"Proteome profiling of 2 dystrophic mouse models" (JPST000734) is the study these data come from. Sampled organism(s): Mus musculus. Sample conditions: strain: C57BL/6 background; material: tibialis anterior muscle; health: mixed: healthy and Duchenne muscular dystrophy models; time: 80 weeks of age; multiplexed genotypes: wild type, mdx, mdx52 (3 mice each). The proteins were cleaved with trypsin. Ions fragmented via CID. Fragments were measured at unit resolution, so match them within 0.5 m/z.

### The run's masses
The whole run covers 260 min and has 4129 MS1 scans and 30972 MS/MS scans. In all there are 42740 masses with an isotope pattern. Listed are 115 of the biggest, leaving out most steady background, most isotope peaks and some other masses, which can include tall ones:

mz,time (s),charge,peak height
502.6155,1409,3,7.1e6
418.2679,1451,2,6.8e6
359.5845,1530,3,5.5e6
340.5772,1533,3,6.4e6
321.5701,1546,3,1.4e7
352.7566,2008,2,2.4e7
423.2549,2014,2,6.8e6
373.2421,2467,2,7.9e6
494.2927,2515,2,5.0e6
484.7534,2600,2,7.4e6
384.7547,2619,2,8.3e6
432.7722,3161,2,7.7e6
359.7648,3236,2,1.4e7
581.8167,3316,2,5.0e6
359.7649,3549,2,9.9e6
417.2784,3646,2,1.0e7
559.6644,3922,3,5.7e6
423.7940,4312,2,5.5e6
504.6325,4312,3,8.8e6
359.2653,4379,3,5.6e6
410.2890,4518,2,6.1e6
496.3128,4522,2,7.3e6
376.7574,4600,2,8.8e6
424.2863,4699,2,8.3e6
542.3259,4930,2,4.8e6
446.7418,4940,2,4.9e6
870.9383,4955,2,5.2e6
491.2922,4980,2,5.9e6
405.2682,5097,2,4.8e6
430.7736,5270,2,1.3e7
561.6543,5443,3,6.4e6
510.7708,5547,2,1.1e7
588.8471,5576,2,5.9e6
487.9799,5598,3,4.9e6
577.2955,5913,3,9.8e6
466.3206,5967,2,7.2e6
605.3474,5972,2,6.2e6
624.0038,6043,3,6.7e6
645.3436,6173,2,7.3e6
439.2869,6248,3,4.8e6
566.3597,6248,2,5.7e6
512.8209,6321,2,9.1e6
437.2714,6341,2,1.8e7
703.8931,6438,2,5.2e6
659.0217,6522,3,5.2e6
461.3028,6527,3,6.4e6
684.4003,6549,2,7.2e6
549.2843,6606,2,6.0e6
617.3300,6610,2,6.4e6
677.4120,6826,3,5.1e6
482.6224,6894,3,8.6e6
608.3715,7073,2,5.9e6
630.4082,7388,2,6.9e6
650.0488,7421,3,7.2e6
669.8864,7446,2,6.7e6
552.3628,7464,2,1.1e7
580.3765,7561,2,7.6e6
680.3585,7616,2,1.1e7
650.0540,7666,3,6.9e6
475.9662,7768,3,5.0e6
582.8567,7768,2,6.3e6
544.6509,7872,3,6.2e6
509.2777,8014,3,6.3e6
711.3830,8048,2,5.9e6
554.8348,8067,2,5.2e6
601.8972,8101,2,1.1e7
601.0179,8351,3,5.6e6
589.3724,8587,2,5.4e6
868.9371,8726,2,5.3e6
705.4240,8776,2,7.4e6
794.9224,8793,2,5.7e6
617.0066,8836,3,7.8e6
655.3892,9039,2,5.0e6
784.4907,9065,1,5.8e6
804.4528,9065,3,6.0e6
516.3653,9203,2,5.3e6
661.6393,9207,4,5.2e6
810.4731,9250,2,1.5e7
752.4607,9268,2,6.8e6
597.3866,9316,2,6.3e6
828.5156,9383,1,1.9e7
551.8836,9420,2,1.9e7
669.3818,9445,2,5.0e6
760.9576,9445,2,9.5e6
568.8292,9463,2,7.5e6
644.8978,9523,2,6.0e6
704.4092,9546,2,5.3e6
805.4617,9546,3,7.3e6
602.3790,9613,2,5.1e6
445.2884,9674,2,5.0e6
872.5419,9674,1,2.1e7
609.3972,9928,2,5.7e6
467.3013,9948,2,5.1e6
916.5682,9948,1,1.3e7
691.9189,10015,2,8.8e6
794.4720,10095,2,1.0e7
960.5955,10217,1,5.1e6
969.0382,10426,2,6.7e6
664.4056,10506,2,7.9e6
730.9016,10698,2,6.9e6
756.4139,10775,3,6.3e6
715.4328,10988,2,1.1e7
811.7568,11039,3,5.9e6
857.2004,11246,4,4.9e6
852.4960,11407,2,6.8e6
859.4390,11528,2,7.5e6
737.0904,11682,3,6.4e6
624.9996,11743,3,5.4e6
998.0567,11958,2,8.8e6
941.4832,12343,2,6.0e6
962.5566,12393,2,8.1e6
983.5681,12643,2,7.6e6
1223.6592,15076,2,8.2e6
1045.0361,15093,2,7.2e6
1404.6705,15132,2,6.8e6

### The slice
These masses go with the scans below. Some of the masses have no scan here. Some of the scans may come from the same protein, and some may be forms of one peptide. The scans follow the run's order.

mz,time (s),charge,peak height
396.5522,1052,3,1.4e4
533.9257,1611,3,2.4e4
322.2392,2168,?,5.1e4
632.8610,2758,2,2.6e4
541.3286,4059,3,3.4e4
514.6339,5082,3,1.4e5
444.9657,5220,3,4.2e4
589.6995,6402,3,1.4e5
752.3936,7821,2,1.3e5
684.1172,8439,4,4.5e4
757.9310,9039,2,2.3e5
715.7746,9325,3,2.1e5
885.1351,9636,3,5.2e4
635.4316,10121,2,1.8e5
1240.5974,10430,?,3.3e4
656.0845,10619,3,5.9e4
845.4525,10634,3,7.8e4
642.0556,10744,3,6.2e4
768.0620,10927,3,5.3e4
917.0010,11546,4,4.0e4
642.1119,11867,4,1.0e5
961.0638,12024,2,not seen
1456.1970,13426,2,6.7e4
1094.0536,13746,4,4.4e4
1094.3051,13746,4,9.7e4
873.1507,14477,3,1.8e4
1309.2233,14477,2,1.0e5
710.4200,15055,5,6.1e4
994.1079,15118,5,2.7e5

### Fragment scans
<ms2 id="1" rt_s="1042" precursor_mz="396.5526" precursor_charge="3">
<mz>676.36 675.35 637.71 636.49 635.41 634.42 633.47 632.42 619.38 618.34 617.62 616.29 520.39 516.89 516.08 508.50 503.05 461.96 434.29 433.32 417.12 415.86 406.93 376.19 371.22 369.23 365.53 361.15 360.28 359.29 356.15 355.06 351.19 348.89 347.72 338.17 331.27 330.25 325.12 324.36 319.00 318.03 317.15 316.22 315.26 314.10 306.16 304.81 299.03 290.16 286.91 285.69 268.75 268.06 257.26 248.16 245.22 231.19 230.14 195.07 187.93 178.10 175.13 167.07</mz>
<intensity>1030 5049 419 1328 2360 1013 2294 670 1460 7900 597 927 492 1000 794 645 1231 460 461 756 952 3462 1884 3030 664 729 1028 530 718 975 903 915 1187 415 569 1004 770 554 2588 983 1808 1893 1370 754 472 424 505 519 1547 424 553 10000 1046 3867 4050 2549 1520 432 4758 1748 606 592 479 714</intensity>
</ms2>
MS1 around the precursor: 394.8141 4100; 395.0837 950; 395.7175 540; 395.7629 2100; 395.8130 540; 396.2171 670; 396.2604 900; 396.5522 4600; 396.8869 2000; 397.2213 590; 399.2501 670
Leading candidate: [+229.1629]-GESDGHK[+229.1629]
ID confidence: near certain
Protein: Titin (Ttn, A2ASS6)
Peak annotations: 376.19 y1, 257.26 y2^2, 285.69 y3^2, 503.05 b3, 618.34 b4, 675.35 b5, 338.17 b5^2, 406.93 b6^2, 619.38 b4+i, 676.36 b5+i

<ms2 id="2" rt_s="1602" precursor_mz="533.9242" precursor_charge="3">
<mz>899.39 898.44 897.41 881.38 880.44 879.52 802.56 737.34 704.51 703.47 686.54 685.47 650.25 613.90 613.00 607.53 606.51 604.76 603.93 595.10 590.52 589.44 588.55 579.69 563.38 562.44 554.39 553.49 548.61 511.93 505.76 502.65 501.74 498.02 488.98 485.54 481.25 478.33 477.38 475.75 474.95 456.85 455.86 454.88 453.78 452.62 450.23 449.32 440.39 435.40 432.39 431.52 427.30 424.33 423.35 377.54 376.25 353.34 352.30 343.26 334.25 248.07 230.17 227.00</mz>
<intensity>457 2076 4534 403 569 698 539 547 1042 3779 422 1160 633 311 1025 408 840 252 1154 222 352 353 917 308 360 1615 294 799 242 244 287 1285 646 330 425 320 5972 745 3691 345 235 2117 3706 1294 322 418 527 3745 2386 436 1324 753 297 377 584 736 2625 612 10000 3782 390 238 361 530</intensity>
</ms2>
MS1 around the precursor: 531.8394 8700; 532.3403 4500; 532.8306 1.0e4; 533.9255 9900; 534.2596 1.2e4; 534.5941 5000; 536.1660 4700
Leading candidate: ANHTPESC[+57.0215]PETK[+229.1629]
ID confidence: near certain
Protein: Titin (Ttn, A2ASS6)
Peak annotations: 376.25 y1, 477.38 y2, 606.51 y3, 703.47 y4, 352.30 y4^2, 432.39 y5^2, 475.75 y6^2, 650.25 b6, 737.34 b7, 897.41 b8, 449.32 b8^2, 562.44 b10^2, 613.00 b11^2, 685.47 y4-H2O, 440.39 b8-H2O^2, 603.93 b11-H2O^2, 478.33 y2+i, 607.53 y3+i, 704.51 y4+i, 898.44 b8+i

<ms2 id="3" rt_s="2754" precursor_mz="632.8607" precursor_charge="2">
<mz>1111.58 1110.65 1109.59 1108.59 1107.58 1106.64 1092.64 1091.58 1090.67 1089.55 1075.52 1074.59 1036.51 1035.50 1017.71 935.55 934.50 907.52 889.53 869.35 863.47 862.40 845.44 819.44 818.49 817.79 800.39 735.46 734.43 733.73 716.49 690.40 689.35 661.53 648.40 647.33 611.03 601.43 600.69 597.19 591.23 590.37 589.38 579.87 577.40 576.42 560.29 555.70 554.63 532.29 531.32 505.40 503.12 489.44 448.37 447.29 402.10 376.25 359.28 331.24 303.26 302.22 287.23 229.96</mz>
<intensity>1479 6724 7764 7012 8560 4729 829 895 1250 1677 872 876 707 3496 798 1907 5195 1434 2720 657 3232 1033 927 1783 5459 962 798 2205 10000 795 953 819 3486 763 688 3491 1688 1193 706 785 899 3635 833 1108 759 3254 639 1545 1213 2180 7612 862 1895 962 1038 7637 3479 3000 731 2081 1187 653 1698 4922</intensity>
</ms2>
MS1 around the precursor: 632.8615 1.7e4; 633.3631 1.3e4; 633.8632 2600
Leading candidate: [+229.1629]-TAESAEAK[+229.1629]
ID confidence: near certain
Protein: a variant or close relative of Titin (Ttn, A2ASS6)
Peak annotations: 376.25 y1, 447.29 y2, 576.42 y3, 647.33 y4, 734.43 y5, 863.47 y6, 934.50 y7, 331.24 b1, 531.32 b3, 689.35 b5, 818.49 b6, 889.53 b7, 359.28 y1-NH3, 845.44 y6-H2O, 800.39 b6-H2O, 303.26 a1, 448.37 y2+i, 532.29 b3+i, 577.40 y3+i, 648.40 y4+i, 690.40 b5+i, 735.46 y5+i, 819.44 b6+i, 935.55 y7+i

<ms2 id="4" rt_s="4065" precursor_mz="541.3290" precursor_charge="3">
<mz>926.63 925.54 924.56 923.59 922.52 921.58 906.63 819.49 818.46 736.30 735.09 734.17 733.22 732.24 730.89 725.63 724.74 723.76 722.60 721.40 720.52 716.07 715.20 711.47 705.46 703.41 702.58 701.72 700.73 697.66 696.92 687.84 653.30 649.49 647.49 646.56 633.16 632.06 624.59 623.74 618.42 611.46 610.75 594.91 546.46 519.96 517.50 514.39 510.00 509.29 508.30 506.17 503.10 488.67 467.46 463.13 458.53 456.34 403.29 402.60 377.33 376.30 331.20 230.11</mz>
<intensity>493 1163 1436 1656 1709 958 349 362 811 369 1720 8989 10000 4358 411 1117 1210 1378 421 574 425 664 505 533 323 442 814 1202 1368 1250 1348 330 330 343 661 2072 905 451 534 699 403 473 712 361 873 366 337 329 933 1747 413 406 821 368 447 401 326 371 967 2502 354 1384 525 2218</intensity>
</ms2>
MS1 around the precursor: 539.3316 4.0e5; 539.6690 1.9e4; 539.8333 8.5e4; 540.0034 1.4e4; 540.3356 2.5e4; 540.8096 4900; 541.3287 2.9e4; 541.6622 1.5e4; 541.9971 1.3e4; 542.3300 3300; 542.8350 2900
Against scan 3, this peptide measures about 357.26 Da heavier. Recurring here: that scan's b1, b6 and y1.
Leading candidate: [+229.1629]-TAESAEAK[+229.1629]K[+229.1629]
ID confidence: near certain
Protein: a variant or close relative of Titin (Ttn, A2ASS6)
Peak annotations: 376.30 y1, 733.22 y2, 467.46 y4^2, 503.10 y5^2, 546.46 y6^2, 646.56 y8^2, 331.20 b1, 618.42 b4, 818.46 b6, 377.33 y1+i, 819.49 b6+i

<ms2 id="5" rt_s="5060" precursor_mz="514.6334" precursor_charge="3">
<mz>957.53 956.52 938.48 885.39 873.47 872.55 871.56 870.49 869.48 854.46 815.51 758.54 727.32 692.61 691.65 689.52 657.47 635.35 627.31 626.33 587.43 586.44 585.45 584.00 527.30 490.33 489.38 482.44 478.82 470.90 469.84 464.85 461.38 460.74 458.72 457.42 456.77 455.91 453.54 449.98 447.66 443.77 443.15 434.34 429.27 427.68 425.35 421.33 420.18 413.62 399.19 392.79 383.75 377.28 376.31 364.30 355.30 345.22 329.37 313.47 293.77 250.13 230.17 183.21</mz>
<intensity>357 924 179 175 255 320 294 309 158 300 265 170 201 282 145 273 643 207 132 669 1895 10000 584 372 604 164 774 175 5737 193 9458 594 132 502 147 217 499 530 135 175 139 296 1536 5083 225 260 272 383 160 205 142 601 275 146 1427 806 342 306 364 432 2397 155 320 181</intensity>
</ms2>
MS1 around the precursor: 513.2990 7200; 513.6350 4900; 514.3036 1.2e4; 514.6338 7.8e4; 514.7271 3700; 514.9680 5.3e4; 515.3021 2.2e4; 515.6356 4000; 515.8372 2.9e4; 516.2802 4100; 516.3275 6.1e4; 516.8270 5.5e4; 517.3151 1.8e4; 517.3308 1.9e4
Leading candidate: [+229.1629]-C[+57.0215]HVTGTAPIK[+229.1629]
ID confidence: near certain
Protein: Titin (Ttn, A2ASS6)
Peak annotations: 376.31 y1, 489.38 y2, 586.44 y3, 293.77 y3^2, 657.47 y4, 329.37 y4^2, 758.54 y5, 815.51 y6, 626.33 b3, 727.32 b4, 364.30 b4^2, 392.79 b5^2, 443.15 b6^2, 956.52 b7, 478.82 b7^2, 584.00 b9^2, 434.34 b6-H2O^2, 469.84 b7-H2O^2, 377.28 y1+i, 490.33 y2+i, 587.43 y3+i, 627.31 b3+i, 957.53 b7+i

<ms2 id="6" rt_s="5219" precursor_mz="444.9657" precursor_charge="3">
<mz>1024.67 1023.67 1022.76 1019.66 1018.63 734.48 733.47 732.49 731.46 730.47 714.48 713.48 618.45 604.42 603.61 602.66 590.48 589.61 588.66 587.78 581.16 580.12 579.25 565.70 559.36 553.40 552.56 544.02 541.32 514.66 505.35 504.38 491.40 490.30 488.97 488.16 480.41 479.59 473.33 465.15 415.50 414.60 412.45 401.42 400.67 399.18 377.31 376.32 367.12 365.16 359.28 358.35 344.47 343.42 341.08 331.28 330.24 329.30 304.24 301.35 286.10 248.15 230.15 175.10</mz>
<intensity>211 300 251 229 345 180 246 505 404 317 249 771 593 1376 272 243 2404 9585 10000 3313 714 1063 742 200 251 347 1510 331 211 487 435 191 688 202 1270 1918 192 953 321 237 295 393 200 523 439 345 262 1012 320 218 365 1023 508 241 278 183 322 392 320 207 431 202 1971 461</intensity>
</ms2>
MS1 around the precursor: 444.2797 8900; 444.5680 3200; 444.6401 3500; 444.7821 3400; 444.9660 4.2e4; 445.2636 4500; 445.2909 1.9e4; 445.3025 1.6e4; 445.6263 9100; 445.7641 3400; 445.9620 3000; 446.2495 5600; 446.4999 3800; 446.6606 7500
Leading candidate: [+229.1629]-QM[+15.9949]LLILK[+229.1629]
ID confidence: very likely
Protein: AarF domain-containing protein kinase 1 (Adck1, Q9D0L4)
Peak annotations: 376.32 y1, 602.66 y3, 505.35 b2, 618.45 b3, 731.46 b4, 479.59 b6^2, 713.48 b4-H2O, 358.35 b1 or y4^2, 488.16 y6^2 or b2-NH3, 377.31 y1+i

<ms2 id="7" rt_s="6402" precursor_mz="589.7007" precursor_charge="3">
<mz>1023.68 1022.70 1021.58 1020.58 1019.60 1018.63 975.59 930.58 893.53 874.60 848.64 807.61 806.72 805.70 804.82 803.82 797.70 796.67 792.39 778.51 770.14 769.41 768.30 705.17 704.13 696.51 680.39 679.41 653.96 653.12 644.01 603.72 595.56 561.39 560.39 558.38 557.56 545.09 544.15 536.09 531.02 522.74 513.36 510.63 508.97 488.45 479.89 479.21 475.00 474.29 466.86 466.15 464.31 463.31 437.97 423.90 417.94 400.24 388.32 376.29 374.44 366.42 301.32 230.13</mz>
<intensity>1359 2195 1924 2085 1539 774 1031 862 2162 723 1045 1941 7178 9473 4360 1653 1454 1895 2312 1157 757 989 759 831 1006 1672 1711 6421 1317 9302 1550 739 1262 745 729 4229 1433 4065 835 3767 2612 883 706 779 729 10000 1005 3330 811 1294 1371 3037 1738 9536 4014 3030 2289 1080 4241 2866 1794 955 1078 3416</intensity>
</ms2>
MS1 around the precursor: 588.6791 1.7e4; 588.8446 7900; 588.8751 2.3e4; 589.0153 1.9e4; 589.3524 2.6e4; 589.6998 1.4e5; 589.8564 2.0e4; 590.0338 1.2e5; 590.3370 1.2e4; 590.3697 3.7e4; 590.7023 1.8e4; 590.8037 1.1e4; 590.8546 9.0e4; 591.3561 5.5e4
Leading candidate: [+229.1629]-K[+229.1629]STVTITDSK[+229.1629]
ID confidence: near certain
Protein: Titin (Ttn, A2ASS6)
Peak annotations: 376.29 y1, 463.31 y2, 679.41 y4, 792.39 y5, 893.53 y6, 388.32 b3^2, 874.60 b4, 437.97 b4^2, 975.59 b5, 488.45 b5^2, 545.09 b6^2, 595.56 b7^2, 653.12 b8^2, 696.51 b9^2, 560.39 y3-H2O, 561.39 y3-NH3, 536.09 b6-H2O^2, 644.01 b8-H2O^2, 464.31 y2+i, 680.39 y4+i

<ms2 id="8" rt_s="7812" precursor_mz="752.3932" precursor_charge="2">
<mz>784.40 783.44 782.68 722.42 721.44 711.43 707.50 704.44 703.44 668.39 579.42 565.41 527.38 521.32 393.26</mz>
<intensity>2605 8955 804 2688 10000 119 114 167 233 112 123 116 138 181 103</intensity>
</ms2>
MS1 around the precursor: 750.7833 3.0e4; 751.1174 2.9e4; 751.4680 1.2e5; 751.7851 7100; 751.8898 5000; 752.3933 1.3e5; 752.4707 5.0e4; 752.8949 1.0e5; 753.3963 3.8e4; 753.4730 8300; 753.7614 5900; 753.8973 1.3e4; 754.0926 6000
Leading candidate: [+229.1629]-YQFDPPGPPTR
ID confidence: near certain
Protein: Titin (Ttn, A2ASS6)
Peak annotations: 721.44 y7, 783.44 b4, 703.44 y7-H2O, 722.42 y7+i, 784.40 b4+i

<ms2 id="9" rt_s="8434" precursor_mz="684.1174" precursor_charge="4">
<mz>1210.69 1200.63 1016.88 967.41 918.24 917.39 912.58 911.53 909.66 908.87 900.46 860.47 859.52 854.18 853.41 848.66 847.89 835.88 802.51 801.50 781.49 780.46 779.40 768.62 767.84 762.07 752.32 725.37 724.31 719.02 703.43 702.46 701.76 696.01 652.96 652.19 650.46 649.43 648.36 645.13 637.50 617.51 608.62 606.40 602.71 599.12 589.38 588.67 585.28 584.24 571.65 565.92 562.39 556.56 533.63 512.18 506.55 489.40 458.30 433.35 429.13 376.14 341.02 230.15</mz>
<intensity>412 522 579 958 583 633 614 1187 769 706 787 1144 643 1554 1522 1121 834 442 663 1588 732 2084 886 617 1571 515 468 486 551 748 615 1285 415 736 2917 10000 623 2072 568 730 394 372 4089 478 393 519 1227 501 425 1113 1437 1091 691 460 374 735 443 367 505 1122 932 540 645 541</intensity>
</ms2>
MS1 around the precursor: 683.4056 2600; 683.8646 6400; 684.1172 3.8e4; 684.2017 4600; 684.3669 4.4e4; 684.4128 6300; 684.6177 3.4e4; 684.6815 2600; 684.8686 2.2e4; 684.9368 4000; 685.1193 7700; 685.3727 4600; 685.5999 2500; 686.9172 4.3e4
Leading candidate: [+229.1629]-NNMIVVQGDK[+229.1629]HQMMSEGK[+229.1629]
ID confidence: near certain
Protein: Titin (Ttn, A2ASS6)
Peak annotations: 433.35 y2, 562.39 y3, 649.43 y4, 780.46 y5, 911.53 y6, 853.41 y11^2, 967.41 y13^2, 458.30 b2, 589.38 b3, 702.46 b4, 801.50 b5, 1200.63 b9, 779.40 b10^2, 847.89 b11^2, 565.92 b11^3, 608.62 b12^3, 652.19 b13^3, 767.84 y9^2 or b16^3, 650.46 y4+i, 703.43 b4+i, 781.49 y5+i, 802.51 b5+i, 912.58 y6+i

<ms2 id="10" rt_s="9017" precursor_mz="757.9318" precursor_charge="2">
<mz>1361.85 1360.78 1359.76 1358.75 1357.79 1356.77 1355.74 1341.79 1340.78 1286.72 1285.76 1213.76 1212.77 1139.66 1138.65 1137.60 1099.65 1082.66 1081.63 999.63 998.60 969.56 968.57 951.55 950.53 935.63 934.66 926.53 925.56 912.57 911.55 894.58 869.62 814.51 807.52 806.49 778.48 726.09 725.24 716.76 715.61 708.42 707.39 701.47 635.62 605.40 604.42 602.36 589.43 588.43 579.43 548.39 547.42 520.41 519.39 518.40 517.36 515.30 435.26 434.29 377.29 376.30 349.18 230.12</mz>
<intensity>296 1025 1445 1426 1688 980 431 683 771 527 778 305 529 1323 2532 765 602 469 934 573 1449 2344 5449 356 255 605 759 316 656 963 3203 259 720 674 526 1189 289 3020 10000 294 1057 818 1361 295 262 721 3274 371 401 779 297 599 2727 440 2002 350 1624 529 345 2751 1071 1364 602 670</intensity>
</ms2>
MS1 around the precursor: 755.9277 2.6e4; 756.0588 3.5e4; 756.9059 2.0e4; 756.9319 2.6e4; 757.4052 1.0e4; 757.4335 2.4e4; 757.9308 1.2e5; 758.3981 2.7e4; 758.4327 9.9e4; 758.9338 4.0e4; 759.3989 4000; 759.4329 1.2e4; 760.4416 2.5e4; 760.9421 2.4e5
Leading candidate: [+229.1629]-FGIGPPAETIQR
ID confidence: near certain
Protein: Titin (Ttn, A2ASS6)
Peak annotations: 517.36 y4, 814.51 y7, 911.55 y8, 968.57 y9, 1081.63 y10, 1138.65 y11, 377.29 b1, 434.29 b2, 547.42 b3, 604.42 b4, 701.47 b5, 869.62 b7, 998.60 b8, 1099.65 b9, 1212.77 b10, 1340.78 b11, 894.58 y8-NH3, 950.53 y9-H2O, 951.55 y9-NH3, 519.39 a3, 435.26 b2+i, 518.40 y4+i, 548.39 b3+i, 605.40 b4+i, 912.57 y8+i, 969.56 y9+i, 999.63 b8+i, 1139.66 y11+i, 1213.76 b10+i, 1341.79 b11+i

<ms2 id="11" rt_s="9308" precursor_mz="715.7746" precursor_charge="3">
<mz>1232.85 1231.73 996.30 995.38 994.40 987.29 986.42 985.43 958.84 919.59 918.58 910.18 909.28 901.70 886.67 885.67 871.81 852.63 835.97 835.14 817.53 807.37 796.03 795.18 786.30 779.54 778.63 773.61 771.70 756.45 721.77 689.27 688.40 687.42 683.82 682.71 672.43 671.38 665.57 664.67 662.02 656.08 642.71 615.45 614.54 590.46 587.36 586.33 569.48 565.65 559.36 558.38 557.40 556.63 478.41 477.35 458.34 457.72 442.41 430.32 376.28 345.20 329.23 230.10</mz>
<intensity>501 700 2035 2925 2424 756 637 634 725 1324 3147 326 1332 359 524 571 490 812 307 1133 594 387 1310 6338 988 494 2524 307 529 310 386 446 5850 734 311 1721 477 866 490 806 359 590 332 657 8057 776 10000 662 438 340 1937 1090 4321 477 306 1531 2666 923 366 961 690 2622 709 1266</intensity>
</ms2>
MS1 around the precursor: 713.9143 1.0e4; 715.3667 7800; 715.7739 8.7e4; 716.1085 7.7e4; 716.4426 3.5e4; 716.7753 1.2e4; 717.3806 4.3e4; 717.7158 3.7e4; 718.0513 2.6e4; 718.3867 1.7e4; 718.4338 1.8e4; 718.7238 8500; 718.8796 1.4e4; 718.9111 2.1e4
Leading candidate: [+229.1629]-VIDK[+229.1629]PTDTLNITK[+229.1629]
ID confidence: near certain
Protein: Titin (Ttn, A2ASS6)
Peak annotations: 376.28 y1, 477.35 y2, 590.46 y3, 817.53 y5, 918.58 y6, 1231.73 y9, 795.18 y10^2, 852.63 y11^2, 909.28 y12^2, 329.23 b1, 442.41 b2, 557.40 b3, 457.72 b4^2, 614.54 b7^2, 664.67 b8^2, 778.63 b10^2, 835.14 b11^2, 885.67 b12^2, 687.42 y4-NH3, 478.41 y2+i, 558.38 b3+i, 919.59 y6+i, 1232.85 y9+i

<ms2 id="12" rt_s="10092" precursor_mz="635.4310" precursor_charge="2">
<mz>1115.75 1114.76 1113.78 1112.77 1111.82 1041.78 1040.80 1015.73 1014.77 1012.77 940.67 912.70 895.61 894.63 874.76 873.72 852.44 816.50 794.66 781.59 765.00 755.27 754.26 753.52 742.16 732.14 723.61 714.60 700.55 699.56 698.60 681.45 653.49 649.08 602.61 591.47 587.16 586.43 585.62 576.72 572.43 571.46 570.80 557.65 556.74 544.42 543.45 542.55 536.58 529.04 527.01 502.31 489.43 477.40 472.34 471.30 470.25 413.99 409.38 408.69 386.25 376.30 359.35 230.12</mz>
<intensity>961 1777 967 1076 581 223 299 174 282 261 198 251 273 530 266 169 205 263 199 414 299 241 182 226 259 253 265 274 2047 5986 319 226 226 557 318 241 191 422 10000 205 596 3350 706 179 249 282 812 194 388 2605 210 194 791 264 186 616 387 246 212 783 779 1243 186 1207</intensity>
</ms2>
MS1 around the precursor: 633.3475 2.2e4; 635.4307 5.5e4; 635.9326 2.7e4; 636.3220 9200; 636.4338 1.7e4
Leading candidate: [+229.1629]-EVILPIK[+229.1629]
ID confidence: toss-up
Protein: Hydrocephalus-inducing protein (Hydin, Q80W93), if the peptide is right
Peak annotations: 376.30 y1, 489.43 y2, 586.43 y3, 699.56 y4, 571.46 b3, 781.59 b5, 543.45 a3, 753.52 a5, 572.43 b3+i, 700.55 y4+i

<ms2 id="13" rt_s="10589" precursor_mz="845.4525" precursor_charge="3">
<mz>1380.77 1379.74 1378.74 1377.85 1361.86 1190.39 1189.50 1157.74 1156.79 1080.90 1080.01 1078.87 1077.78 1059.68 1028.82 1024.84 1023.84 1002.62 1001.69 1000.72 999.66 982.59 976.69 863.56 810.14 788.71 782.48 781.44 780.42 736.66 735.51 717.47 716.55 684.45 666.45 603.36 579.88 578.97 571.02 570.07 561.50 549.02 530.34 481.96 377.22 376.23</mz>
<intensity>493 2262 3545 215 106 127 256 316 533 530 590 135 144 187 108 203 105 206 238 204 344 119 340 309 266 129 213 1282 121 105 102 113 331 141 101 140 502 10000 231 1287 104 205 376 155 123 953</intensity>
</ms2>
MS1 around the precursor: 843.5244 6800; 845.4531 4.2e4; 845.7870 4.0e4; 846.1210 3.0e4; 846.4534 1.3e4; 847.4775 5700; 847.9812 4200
Leading candidate: [+229.1629]-TANSIFLTWDPPK[+229.1629]NDGGSR
ID confidence: near certain
Protein: Titin (Ttn, A2ASS6)
Peak annotations: 376.23 y4, 530.34 y8^2, 1156.79 y9, 578.97 y9^2, 716.55 b5, 863.56 b6, 976.69 b7, 1378.74 b10, 570.07 y9-H2O^2, 377.22 y4+i, 717.47 b5+i, 1157.74 y9+i, 1379.74 b10+i

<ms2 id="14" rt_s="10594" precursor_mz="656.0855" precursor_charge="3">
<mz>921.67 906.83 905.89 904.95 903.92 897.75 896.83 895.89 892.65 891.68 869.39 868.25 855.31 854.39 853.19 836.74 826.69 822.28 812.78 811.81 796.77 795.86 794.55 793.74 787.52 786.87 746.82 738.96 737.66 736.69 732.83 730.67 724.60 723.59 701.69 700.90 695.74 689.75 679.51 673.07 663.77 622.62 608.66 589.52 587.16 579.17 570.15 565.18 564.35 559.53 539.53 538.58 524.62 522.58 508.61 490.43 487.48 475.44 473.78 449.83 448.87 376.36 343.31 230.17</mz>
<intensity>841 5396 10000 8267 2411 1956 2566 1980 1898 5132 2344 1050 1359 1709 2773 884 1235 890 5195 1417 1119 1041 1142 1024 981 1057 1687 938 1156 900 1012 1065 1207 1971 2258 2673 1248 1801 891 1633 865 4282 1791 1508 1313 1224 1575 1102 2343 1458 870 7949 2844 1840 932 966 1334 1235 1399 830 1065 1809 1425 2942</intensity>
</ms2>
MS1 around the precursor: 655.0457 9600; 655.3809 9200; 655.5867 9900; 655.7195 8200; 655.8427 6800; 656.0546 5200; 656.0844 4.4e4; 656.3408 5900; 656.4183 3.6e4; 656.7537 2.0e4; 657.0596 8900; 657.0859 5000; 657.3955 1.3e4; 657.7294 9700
Leading candidate: [+229.1629]-LFVK[+229.1629]EPATFVK[+229.1629]
ID confidence: near certain
Protein: Titin (Ttn, A2ASS6)
Peak annotations: 376.36 y1, 475.44 y2, 723.59 y4, 794.55 y5, 891.68 y6, 689.75 y8^2, 812.78 y10^2, 343.31 b1, 490.43 b2, 589.52 b3, 538.58 b5^2, 587.16 b6^2, 673.07 b8^2, 746.82 b9^2, 622.62 y3 or b7^2, 724.60 y4+i, 892.65 y6+i

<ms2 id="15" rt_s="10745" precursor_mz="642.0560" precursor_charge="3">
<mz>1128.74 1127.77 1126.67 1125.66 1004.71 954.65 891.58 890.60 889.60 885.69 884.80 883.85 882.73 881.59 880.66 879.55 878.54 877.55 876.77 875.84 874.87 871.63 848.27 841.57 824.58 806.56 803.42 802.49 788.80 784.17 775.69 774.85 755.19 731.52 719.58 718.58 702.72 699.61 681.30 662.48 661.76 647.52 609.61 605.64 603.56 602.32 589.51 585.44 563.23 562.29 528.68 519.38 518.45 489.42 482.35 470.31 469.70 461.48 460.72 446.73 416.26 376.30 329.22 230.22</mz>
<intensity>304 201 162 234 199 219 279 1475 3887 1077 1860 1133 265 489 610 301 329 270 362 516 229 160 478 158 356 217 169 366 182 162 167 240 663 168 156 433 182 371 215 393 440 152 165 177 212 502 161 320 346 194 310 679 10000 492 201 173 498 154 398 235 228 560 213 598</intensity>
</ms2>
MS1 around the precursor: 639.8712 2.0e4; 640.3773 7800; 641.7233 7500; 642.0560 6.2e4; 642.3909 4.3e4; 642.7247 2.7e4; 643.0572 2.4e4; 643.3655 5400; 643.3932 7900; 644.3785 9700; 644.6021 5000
Leading candidate: [+229.1629]-WFK[+229.1629]N[+0.9840]GTEILK[+229.1629]
ID confidence: near certain
Protein: Titin (Ttn, A2ASS6)
Peak annotations: 376.30 y1, 489.42 y2, 602.32 y3, 889.60 y6, 755.19 y9^2, 416.26 b1, 563.23 b2, 518.45 b4^2, 718.58 b8^2, 585.44 y3-NH3, 890.60 y6+i

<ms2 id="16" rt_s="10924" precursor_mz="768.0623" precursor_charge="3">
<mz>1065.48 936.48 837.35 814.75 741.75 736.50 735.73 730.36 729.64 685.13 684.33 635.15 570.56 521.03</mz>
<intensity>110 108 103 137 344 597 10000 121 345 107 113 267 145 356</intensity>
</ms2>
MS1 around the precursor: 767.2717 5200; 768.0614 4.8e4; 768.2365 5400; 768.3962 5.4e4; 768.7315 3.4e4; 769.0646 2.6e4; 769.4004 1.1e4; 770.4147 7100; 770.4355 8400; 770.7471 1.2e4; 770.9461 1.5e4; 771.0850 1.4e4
Leading candidate: [+229.1629]-LVRPLYS[+79.9663]VEVMETETAR
ID confidence: likely
Protein: Titin (Ttn, A2ASS6), if the peptide is right
Peak annotations: 936.48 y8, 1065.48 y9, 521.03 b7-H3PO4^2, 635.15 b9-H3PO4^2, 735.73 precursor-H3PO4^3

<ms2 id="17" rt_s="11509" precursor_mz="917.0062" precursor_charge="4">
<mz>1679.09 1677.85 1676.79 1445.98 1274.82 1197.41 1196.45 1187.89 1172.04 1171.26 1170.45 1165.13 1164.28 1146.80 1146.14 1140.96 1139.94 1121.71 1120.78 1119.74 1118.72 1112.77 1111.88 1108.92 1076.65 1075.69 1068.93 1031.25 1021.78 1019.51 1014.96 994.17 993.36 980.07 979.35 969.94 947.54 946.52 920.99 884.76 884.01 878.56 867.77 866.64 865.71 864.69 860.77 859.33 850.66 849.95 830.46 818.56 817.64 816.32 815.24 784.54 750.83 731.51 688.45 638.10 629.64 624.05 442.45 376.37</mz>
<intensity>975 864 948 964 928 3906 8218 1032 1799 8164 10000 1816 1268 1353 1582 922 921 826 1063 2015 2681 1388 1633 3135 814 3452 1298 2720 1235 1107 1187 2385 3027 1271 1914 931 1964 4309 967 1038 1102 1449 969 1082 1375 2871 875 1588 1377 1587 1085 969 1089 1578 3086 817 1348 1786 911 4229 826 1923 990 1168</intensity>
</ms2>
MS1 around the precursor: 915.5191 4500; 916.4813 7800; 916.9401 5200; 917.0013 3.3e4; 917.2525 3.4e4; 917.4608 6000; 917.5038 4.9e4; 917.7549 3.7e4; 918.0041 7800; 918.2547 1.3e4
Leading candidate: [+229.1629]-LVC[+57.0215]EVSK[+229.1629]PGAEVIWYK[+229.1629]GDEEIIETGR
ID confidence: near certain
Protein: Titin (Ttn, A2ASS6)
Peak annotations: 688.45 y6, 817.64 y7, 946.52 y8, 1118.72 y10, 969.94 y14^2, 1019.51 y15^2, 1196.45 y19^2, 979.35 y22^3, 1075.69 y24^3, 442.45 b2, 731.51 b4, 830.46 b5, 1274.82 b7, 638.10 b7^2, 750.83 b10^2, 815.24 b11^2, 864.69 b12^2, 920.99 b13^2, 993.36 b20^3, 1031.25 b21^3, 1068.93 b22^3, 1111.88 b23^3, 947.54 y8+i, 1119.74 y10+i

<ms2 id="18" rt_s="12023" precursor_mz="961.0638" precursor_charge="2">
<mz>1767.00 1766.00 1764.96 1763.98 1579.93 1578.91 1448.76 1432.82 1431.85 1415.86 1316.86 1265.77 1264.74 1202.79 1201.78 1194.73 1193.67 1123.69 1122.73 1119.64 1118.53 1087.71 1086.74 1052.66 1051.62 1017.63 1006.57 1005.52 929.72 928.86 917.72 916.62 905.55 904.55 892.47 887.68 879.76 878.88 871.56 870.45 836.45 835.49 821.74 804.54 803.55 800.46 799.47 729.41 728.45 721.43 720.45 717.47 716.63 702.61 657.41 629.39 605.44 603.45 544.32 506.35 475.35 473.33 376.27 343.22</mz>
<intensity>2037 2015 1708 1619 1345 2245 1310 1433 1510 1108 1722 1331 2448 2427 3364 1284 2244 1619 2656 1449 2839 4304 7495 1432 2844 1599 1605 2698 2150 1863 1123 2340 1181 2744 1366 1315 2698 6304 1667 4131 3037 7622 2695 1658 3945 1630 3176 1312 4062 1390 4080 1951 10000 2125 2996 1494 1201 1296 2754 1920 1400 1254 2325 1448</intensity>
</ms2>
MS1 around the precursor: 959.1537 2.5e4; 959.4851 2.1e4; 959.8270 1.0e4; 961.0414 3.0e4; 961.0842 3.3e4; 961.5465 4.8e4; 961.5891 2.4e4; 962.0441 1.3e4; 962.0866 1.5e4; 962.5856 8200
Leading candidate: [+229.1629]-EK[+229.1629]TSLADDNLK[+229.1629]
ID confidence: near certain
Protein: Dystonin (Dst, Q91ZU6)
Peak annotations: 376.27 y1, 603.45 y3, 716.63 b2, 799.47 b3-H2O, 887.68 b4-NH3, 1415.86 b9-NH3, 904.55 y6 or b4, 1017.63 y7 or b5, 717.47 b2+i

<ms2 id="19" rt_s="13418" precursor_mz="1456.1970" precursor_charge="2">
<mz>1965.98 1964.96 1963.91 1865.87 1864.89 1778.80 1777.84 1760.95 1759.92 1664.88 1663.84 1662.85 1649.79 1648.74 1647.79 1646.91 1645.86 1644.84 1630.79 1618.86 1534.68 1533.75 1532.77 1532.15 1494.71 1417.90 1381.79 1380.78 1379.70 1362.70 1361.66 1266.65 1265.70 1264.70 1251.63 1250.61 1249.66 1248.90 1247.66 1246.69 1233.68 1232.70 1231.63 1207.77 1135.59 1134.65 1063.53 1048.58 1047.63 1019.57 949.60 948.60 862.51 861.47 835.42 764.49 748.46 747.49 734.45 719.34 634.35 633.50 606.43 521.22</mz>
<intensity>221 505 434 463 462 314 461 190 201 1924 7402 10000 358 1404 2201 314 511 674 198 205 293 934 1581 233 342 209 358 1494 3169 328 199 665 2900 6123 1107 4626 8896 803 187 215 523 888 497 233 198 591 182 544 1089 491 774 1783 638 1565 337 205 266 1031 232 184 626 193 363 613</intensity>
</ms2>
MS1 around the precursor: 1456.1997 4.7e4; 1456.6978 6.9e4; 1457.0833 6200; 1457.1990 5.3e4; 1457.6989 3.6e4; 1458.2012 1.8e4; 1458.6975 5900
Leading candidate: [+229.1629]-MC[+57.0215]LLNWSDPADDGGSDITGFIIER
ID confidence: near certain
Protein: Titin (Ttn, A2ASS6)
Peak annotations: 734.45 y6, 835.42 y7, 948.60 y8, 1063.53 y9, 1207.77 y11, 1264.70 y12, 1379.70 y13, 1494.71 y14, 1662.85 y16, 1777.84 y17, 1864.89 y18, 521.22 b2, 634.35 b3, 747.49 b4, 861.47 b5, 1047.63 b6, 1134.65 b7, 1249.66 b8, 1417.90 b10, 1532.77 b11, 1647.79 b12, 1963.91 b16, 1246.69 y12-H2O, 1361.66 y13-H2O, 1362.70 y13-NH3, 1644.84 y16-H2O, 1759.92 y17-H2O, 1231.63 b8-H2O, 1232.70 b8-NH3, 1630.79 b12-NH3, 606.43 a3, 1019.57 a6, 748.46 b4+i, 862.51 b5+i, 949.60 y8+i, 1048.58 b6+i, 1135.59 b7+i, 1233.68 b8-NH3+i, 1250.61 b8+i, 1265.70 y12+i, 1380.78 y13+i, 1533.75 b11+i, 1648.74 b12+i, 1663.84 y16+i, 1778.80 y17+i, 1865.87 y18+i, 1964.96 b16+i

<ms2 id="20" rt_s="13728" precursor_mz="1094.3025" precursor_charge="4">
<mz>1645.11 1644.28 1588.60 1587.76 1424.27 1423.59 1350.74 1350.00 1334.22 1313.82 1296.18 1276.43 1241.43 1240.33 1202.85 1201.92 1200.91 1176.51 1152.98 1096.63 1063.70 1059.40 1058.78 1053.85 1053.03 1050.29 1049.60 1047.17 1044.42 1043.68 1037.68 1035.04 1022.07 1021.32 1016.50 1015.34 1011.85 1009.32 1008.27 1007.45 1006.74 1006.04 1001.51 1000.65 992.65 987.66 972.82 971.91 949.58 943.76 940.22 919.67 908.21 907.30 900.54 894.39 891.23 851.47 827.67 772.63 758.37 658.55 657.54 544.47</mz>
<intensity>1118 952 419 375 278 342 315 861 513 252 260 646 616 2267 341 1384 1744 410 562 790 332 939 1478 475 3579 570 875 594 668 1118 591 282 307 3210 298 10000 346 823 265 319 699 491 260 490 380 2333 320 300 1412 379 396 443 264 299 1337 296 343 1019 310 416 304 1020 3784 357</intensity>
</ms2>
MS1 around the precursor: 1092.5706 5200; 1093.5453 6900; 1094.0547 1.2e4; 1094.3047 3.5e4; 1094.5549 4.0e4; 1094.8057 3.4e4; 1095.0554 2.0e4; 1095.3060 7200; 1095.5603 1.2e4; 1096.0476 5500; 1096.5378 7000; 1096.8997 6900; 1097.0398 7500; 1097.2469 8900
Leading candidate: [+229.1629]-GGQ[+0.9840]AQATQGYLEDEHAGAHAEEAFFNTILPAFDPALK[+229.1629]
ID confidence: long shot
Not ruled out: [+229.1629]-GGQAQ[+0.9840]ATQGYLEDEHAGAHAEEAFFNTILPAFDPALK[+229.1629] (long shot); [+229.1629]-GGQAQATQ[+0.9840]GYLEDEHAGAHAEEAFFNTILPAFDPALK[+229.1629] (long shot); [+229.1629]-GGQAQATQGYLEDEHAGAHAEEAFFN[+0.9840]TILPAFDPALK[+229.1629] (long shot)
The peaks do not settle the modification site.
Protein: C->U-editing enzyme APOBEC-2 (Apobec2, Q9WV35), if the peptide is right
Peak annotations, assuming the first: 657.54 y4, 772.63 y5, 919.67 y6, 1200.91 y9, 1313.82 y10, 1176.51 b21^2, 851.47 b23^3, 1350.00 b24^2, 900.54 b24^3, 1423.59 b25^2, 949.58 b25^3, 987.66 b26^3, 1021.32 b27^3, 1587.76 b28^2, 1058.78 b28^3, 1644.28 b29^2, 1015.34 b27-H2O^3, 1053.03 b28-H2O^3, 658.55 y4+i, 1201.92 y9+i

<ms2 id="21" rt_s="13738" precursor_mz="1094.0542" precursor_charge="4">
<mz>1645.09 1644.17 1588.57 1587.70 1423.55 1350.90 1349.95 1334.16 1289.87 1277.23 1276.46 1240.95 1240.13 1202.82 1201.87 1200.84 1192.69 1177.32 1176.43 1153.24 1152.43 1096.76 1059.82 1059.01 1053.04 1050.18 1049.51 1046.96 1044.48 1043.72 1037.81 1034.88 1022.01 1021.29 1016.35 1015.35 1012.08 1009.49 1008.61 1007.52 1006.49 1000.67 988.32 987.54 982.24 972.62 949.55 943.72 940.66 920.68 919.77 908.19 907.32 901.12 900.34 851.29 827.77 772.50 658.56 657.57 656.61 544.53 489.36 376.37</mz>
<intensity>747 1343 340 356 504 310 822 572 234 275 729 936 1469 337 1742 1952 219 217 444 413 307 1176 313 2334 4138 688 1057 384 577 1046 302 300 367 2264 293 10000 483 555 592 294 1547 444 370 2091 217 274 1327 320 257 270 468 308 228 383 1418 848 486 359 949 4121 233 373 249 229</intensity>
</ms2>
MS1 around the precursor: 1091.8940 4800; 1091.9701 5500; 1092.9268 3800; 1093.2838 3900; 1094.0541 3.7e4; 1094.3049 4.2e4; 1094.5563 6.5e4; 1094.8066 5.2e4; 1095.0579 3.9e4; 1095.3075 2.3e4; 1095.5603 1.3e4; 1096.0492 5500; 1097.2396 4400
Leading candidate: [+229.1629]-GGQAQATQGYLEDEHAGAHAEEAFFNTILPAFDPALK[+229.1629]
ID confidence: near certain
Protein: C->U-editing enzyme APOBEC-2 (Apobec2, Q9WV35)
Peak annotations: 376.37 y1, 489.36 y2, 657.57 y4, 772.50 y5, 544.53 y8^2, 1200.84 y9, 1012.08 y16^2, 851.29 b23^3, 1349.95 b24^2, 900.34 b24^3, 949.55 b25^3, 987.54 b26^3, 1021.29 b27^3, 1644.17 b29^2, 658.56 y4+i, 1201.87 y9+i

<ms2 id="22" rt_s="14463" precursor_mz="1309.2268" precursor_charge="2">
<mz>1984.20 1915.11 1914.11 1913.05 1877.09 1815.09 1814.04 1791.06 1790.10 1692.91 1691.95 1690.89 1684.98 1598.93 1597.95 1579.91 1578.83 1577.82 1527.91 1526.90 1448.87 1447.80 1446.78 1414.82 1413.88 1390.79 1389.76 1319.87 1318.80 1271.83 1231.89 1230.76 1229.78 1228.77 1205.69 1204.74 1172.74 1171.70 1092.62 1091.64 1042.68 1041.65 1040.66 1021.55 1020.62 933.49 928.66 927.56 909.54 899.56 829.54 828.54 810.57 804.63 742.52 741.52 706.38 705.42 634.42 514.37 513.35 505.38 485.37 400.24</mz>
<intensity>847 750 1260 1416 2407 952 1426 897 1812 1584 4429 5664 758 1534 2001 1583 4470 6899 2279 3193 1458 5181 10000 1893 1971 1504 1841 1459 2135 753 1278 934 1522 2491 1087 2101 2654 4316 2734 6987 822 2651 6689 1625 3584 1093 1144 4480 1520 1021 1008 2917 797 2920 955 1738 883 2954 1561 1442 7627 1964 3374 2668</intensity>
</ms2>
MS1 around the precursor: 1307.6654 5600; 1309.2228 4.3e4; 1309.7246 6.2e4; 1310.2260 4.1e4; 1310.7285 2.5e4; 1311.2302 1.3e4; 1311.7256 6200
Leading candidate: [+229.1629]-LGIPMSVLMGANIASEVAEEK[+229.1629]
ID confidence: near certain
Protein: Glycerol-3-phosphate dehydrogenase [NAD(+)], cytoplasmic (Gpd1, P13707)
Peak annotations: 505.38 y2, 634.42 y3, 705.42 y4, 804.63 y5, 933.49 y6, 1020.62 y7, 1091.64 y8, 1204.74 y9, 1318.80 y10, 1389.76 y11, 1446.78 y12, 1577.82 y13, 1690.89 y14, 1790.10 y15, 1877.09 y16, 400.24 b2, 513.35 b3, 741.52 b5, 828.54 b6, 927.56 b7, 1040.66 b8, 1171.70 b9, 1228.77 b10, 1413.88 b12, 1526.90 b13, 1597.95 b14, 1684.98 b15, 1814.04 b16, 1913.05 b17, 1984.20 b18, 810.57 b6-H2O, 909.54 b7-H2O, 485.37 a3, 899.56 a7, 1271.83 a11, 514.37 b3+i, 706.38 y4+i, 742.52 b5+i, 829.54 b6+i, 928.66 b7+i, 1021.55 y7+i, 1041.65 b8+i, 1092.62 y8+i, 1172.74 b9+i, 1205.69 y9+i, 1229.78 b10+i, 1319.87 y10+i, 1390.79 y11+i, 1414.82 b12+i, 1447.80 y12+i, 1527.91 b13+i, 1578.83 y13+i, 1598.93 b14+i, 1691.95 y14+i, 1791.06 y15+i, 1815.09 b16+i, 1914.11 b17+i

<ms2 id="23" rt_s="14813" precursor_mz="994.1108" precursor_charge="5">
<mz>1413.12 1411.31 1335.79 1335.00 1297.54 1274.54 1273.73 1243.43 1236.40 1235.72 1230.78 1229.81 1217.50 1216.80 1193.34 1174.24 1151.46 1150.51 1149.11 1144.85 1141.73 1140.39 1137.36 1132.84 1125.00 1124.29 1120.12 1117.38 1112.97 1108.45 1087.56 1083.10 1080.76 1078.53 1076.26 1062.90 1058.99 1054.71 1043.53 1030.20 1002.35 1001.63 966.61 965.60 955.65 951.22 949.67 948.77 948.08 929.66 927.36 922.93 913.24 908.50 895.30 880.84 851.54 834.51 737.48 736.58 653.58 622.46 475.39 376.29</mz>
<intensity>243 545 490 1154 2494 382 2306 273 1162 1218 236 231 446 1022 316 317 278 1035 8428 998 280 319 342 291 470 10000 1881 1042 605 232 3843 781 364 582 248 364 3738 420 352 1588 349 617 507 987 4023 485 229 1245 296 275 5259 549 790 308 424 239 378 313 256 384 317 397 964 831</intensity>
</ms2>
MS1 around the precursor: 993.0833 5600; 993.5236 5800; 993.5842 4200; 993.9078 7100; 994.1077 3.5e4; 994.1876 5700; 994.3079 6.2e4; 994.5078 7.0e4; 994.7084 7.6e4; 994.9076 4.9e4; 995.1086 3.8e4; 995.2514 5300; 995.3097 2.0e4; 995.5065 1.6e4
Leading candidate: none found

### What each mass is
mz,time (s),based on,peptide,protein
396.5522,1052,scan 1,[+229.1629]-GESDGHK[+229.1629],Ttn
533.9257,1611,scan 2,ANHTPESC[+57.0215]PETK[+229.1629],Ttn
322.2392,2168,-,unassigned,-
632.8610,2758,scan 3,[+229.1629]-TAESAEAK[+229.1629],a variant or close relative of Ttn
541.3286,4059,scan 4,[+229.1629]-TAESAEAK[+229.1629]K[+229.1629],a variant or close relative of Ttn
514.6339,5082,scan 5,[+229.1629]-C[+57.0215]HVTGTAPIK[+229.1629],Ttn
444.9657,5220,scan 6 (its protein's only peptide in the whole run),[+229.1629]-QM[+15.9949]LLILK[+229.1629],Adck1 (rests on one peptide)
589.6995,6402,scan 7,[+229.1629]-K[+229.1629]STVTITDSK[+229.1629],Ttn
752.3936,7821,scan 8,[+229.1629]-YQFDPPGPPTR,Ttn
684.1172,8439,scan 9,[+229.1629]-NNMIVVQGDK[+229.1629]HQMMSEGK[+229.1629],Ttn
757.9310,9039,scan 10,[+229.1629]-FGIGPPAETIQR,Ttn
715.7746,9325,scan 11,[+229.1629]-VIDK[+229.1629]PTDTLNITK[+229.1629],Ttn
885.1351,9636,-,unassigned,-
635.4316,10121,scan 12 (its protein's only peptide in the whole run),[+229.1629]-EVILPIK[+229.1629] (uncertain),"Hydin, if the peptide is right (rests on one peptide)"
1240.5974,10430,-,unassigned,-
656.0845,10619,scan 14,[+229.1629]-LFVK[+229.1629]EPATFVK[+229.1629],Ttn
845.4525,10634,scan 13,[+229.1629]-TANSIFLTWDPPK[+229.1629]NDGGSR,Ttn
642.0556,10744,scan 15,[+229.1629]-WFK[+229.1629]N[+0.9840]GTEILK[+229.1629],Ttn
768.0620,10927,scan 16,[+229.1629]-LVRPLYS[+79.9663]VEVMETETAR (uncertain),"Ttn, if the peptide is right"
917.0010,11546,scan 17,[+229.1629]-LVC[+57.0215]EVSK[+229.1629]PGAEVIWYK[+229.1629]GDEEIIETGR,Ttn
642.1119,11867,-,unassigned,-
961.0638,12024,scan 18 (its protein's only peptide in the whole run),[+229.1629]-EK[+229.1629]TSLADDNLK[+229.1629],Dst (rests on one peptide)
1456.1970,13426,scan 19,[+229.1629]-MC[+57.0215]LLNWSDPADDGGSDITGFIIER,Ttn
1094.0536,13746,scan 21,[+229.1629]-GGQAQATQGYLEDEHAGAHAEEAFFNTILPAFDPALK[+229.1629],Apobec2
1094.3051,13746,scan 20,[+229.1629]-GGQ[+0.9840]AQATQGYLEDEHAGAHAEEAFFNTILPAFDPALK[+229.1629] (only a guess),"Apobec2, if the peptide is right"
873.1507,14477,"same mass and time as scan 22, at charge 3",[+229.1629]-LGIPMSVLMGANIASEVAEEK[+229.1629],Gpd1
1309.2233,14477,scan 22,[+229.1629]-LGIPMSVLMGANIASEVAEEK[+229.1629],Gpd1
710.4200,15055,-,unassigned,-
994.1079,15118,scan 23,unassigned,-

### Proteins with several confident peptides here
- Scans 1, 2, 3, 4, 5, 7, 8, 9, 10, 11, 13, 14, 15, 17 and 19: 15 peptides of Titin (Ttn, A2ASS6) or of its close relatives. Scan 16 may belong here too.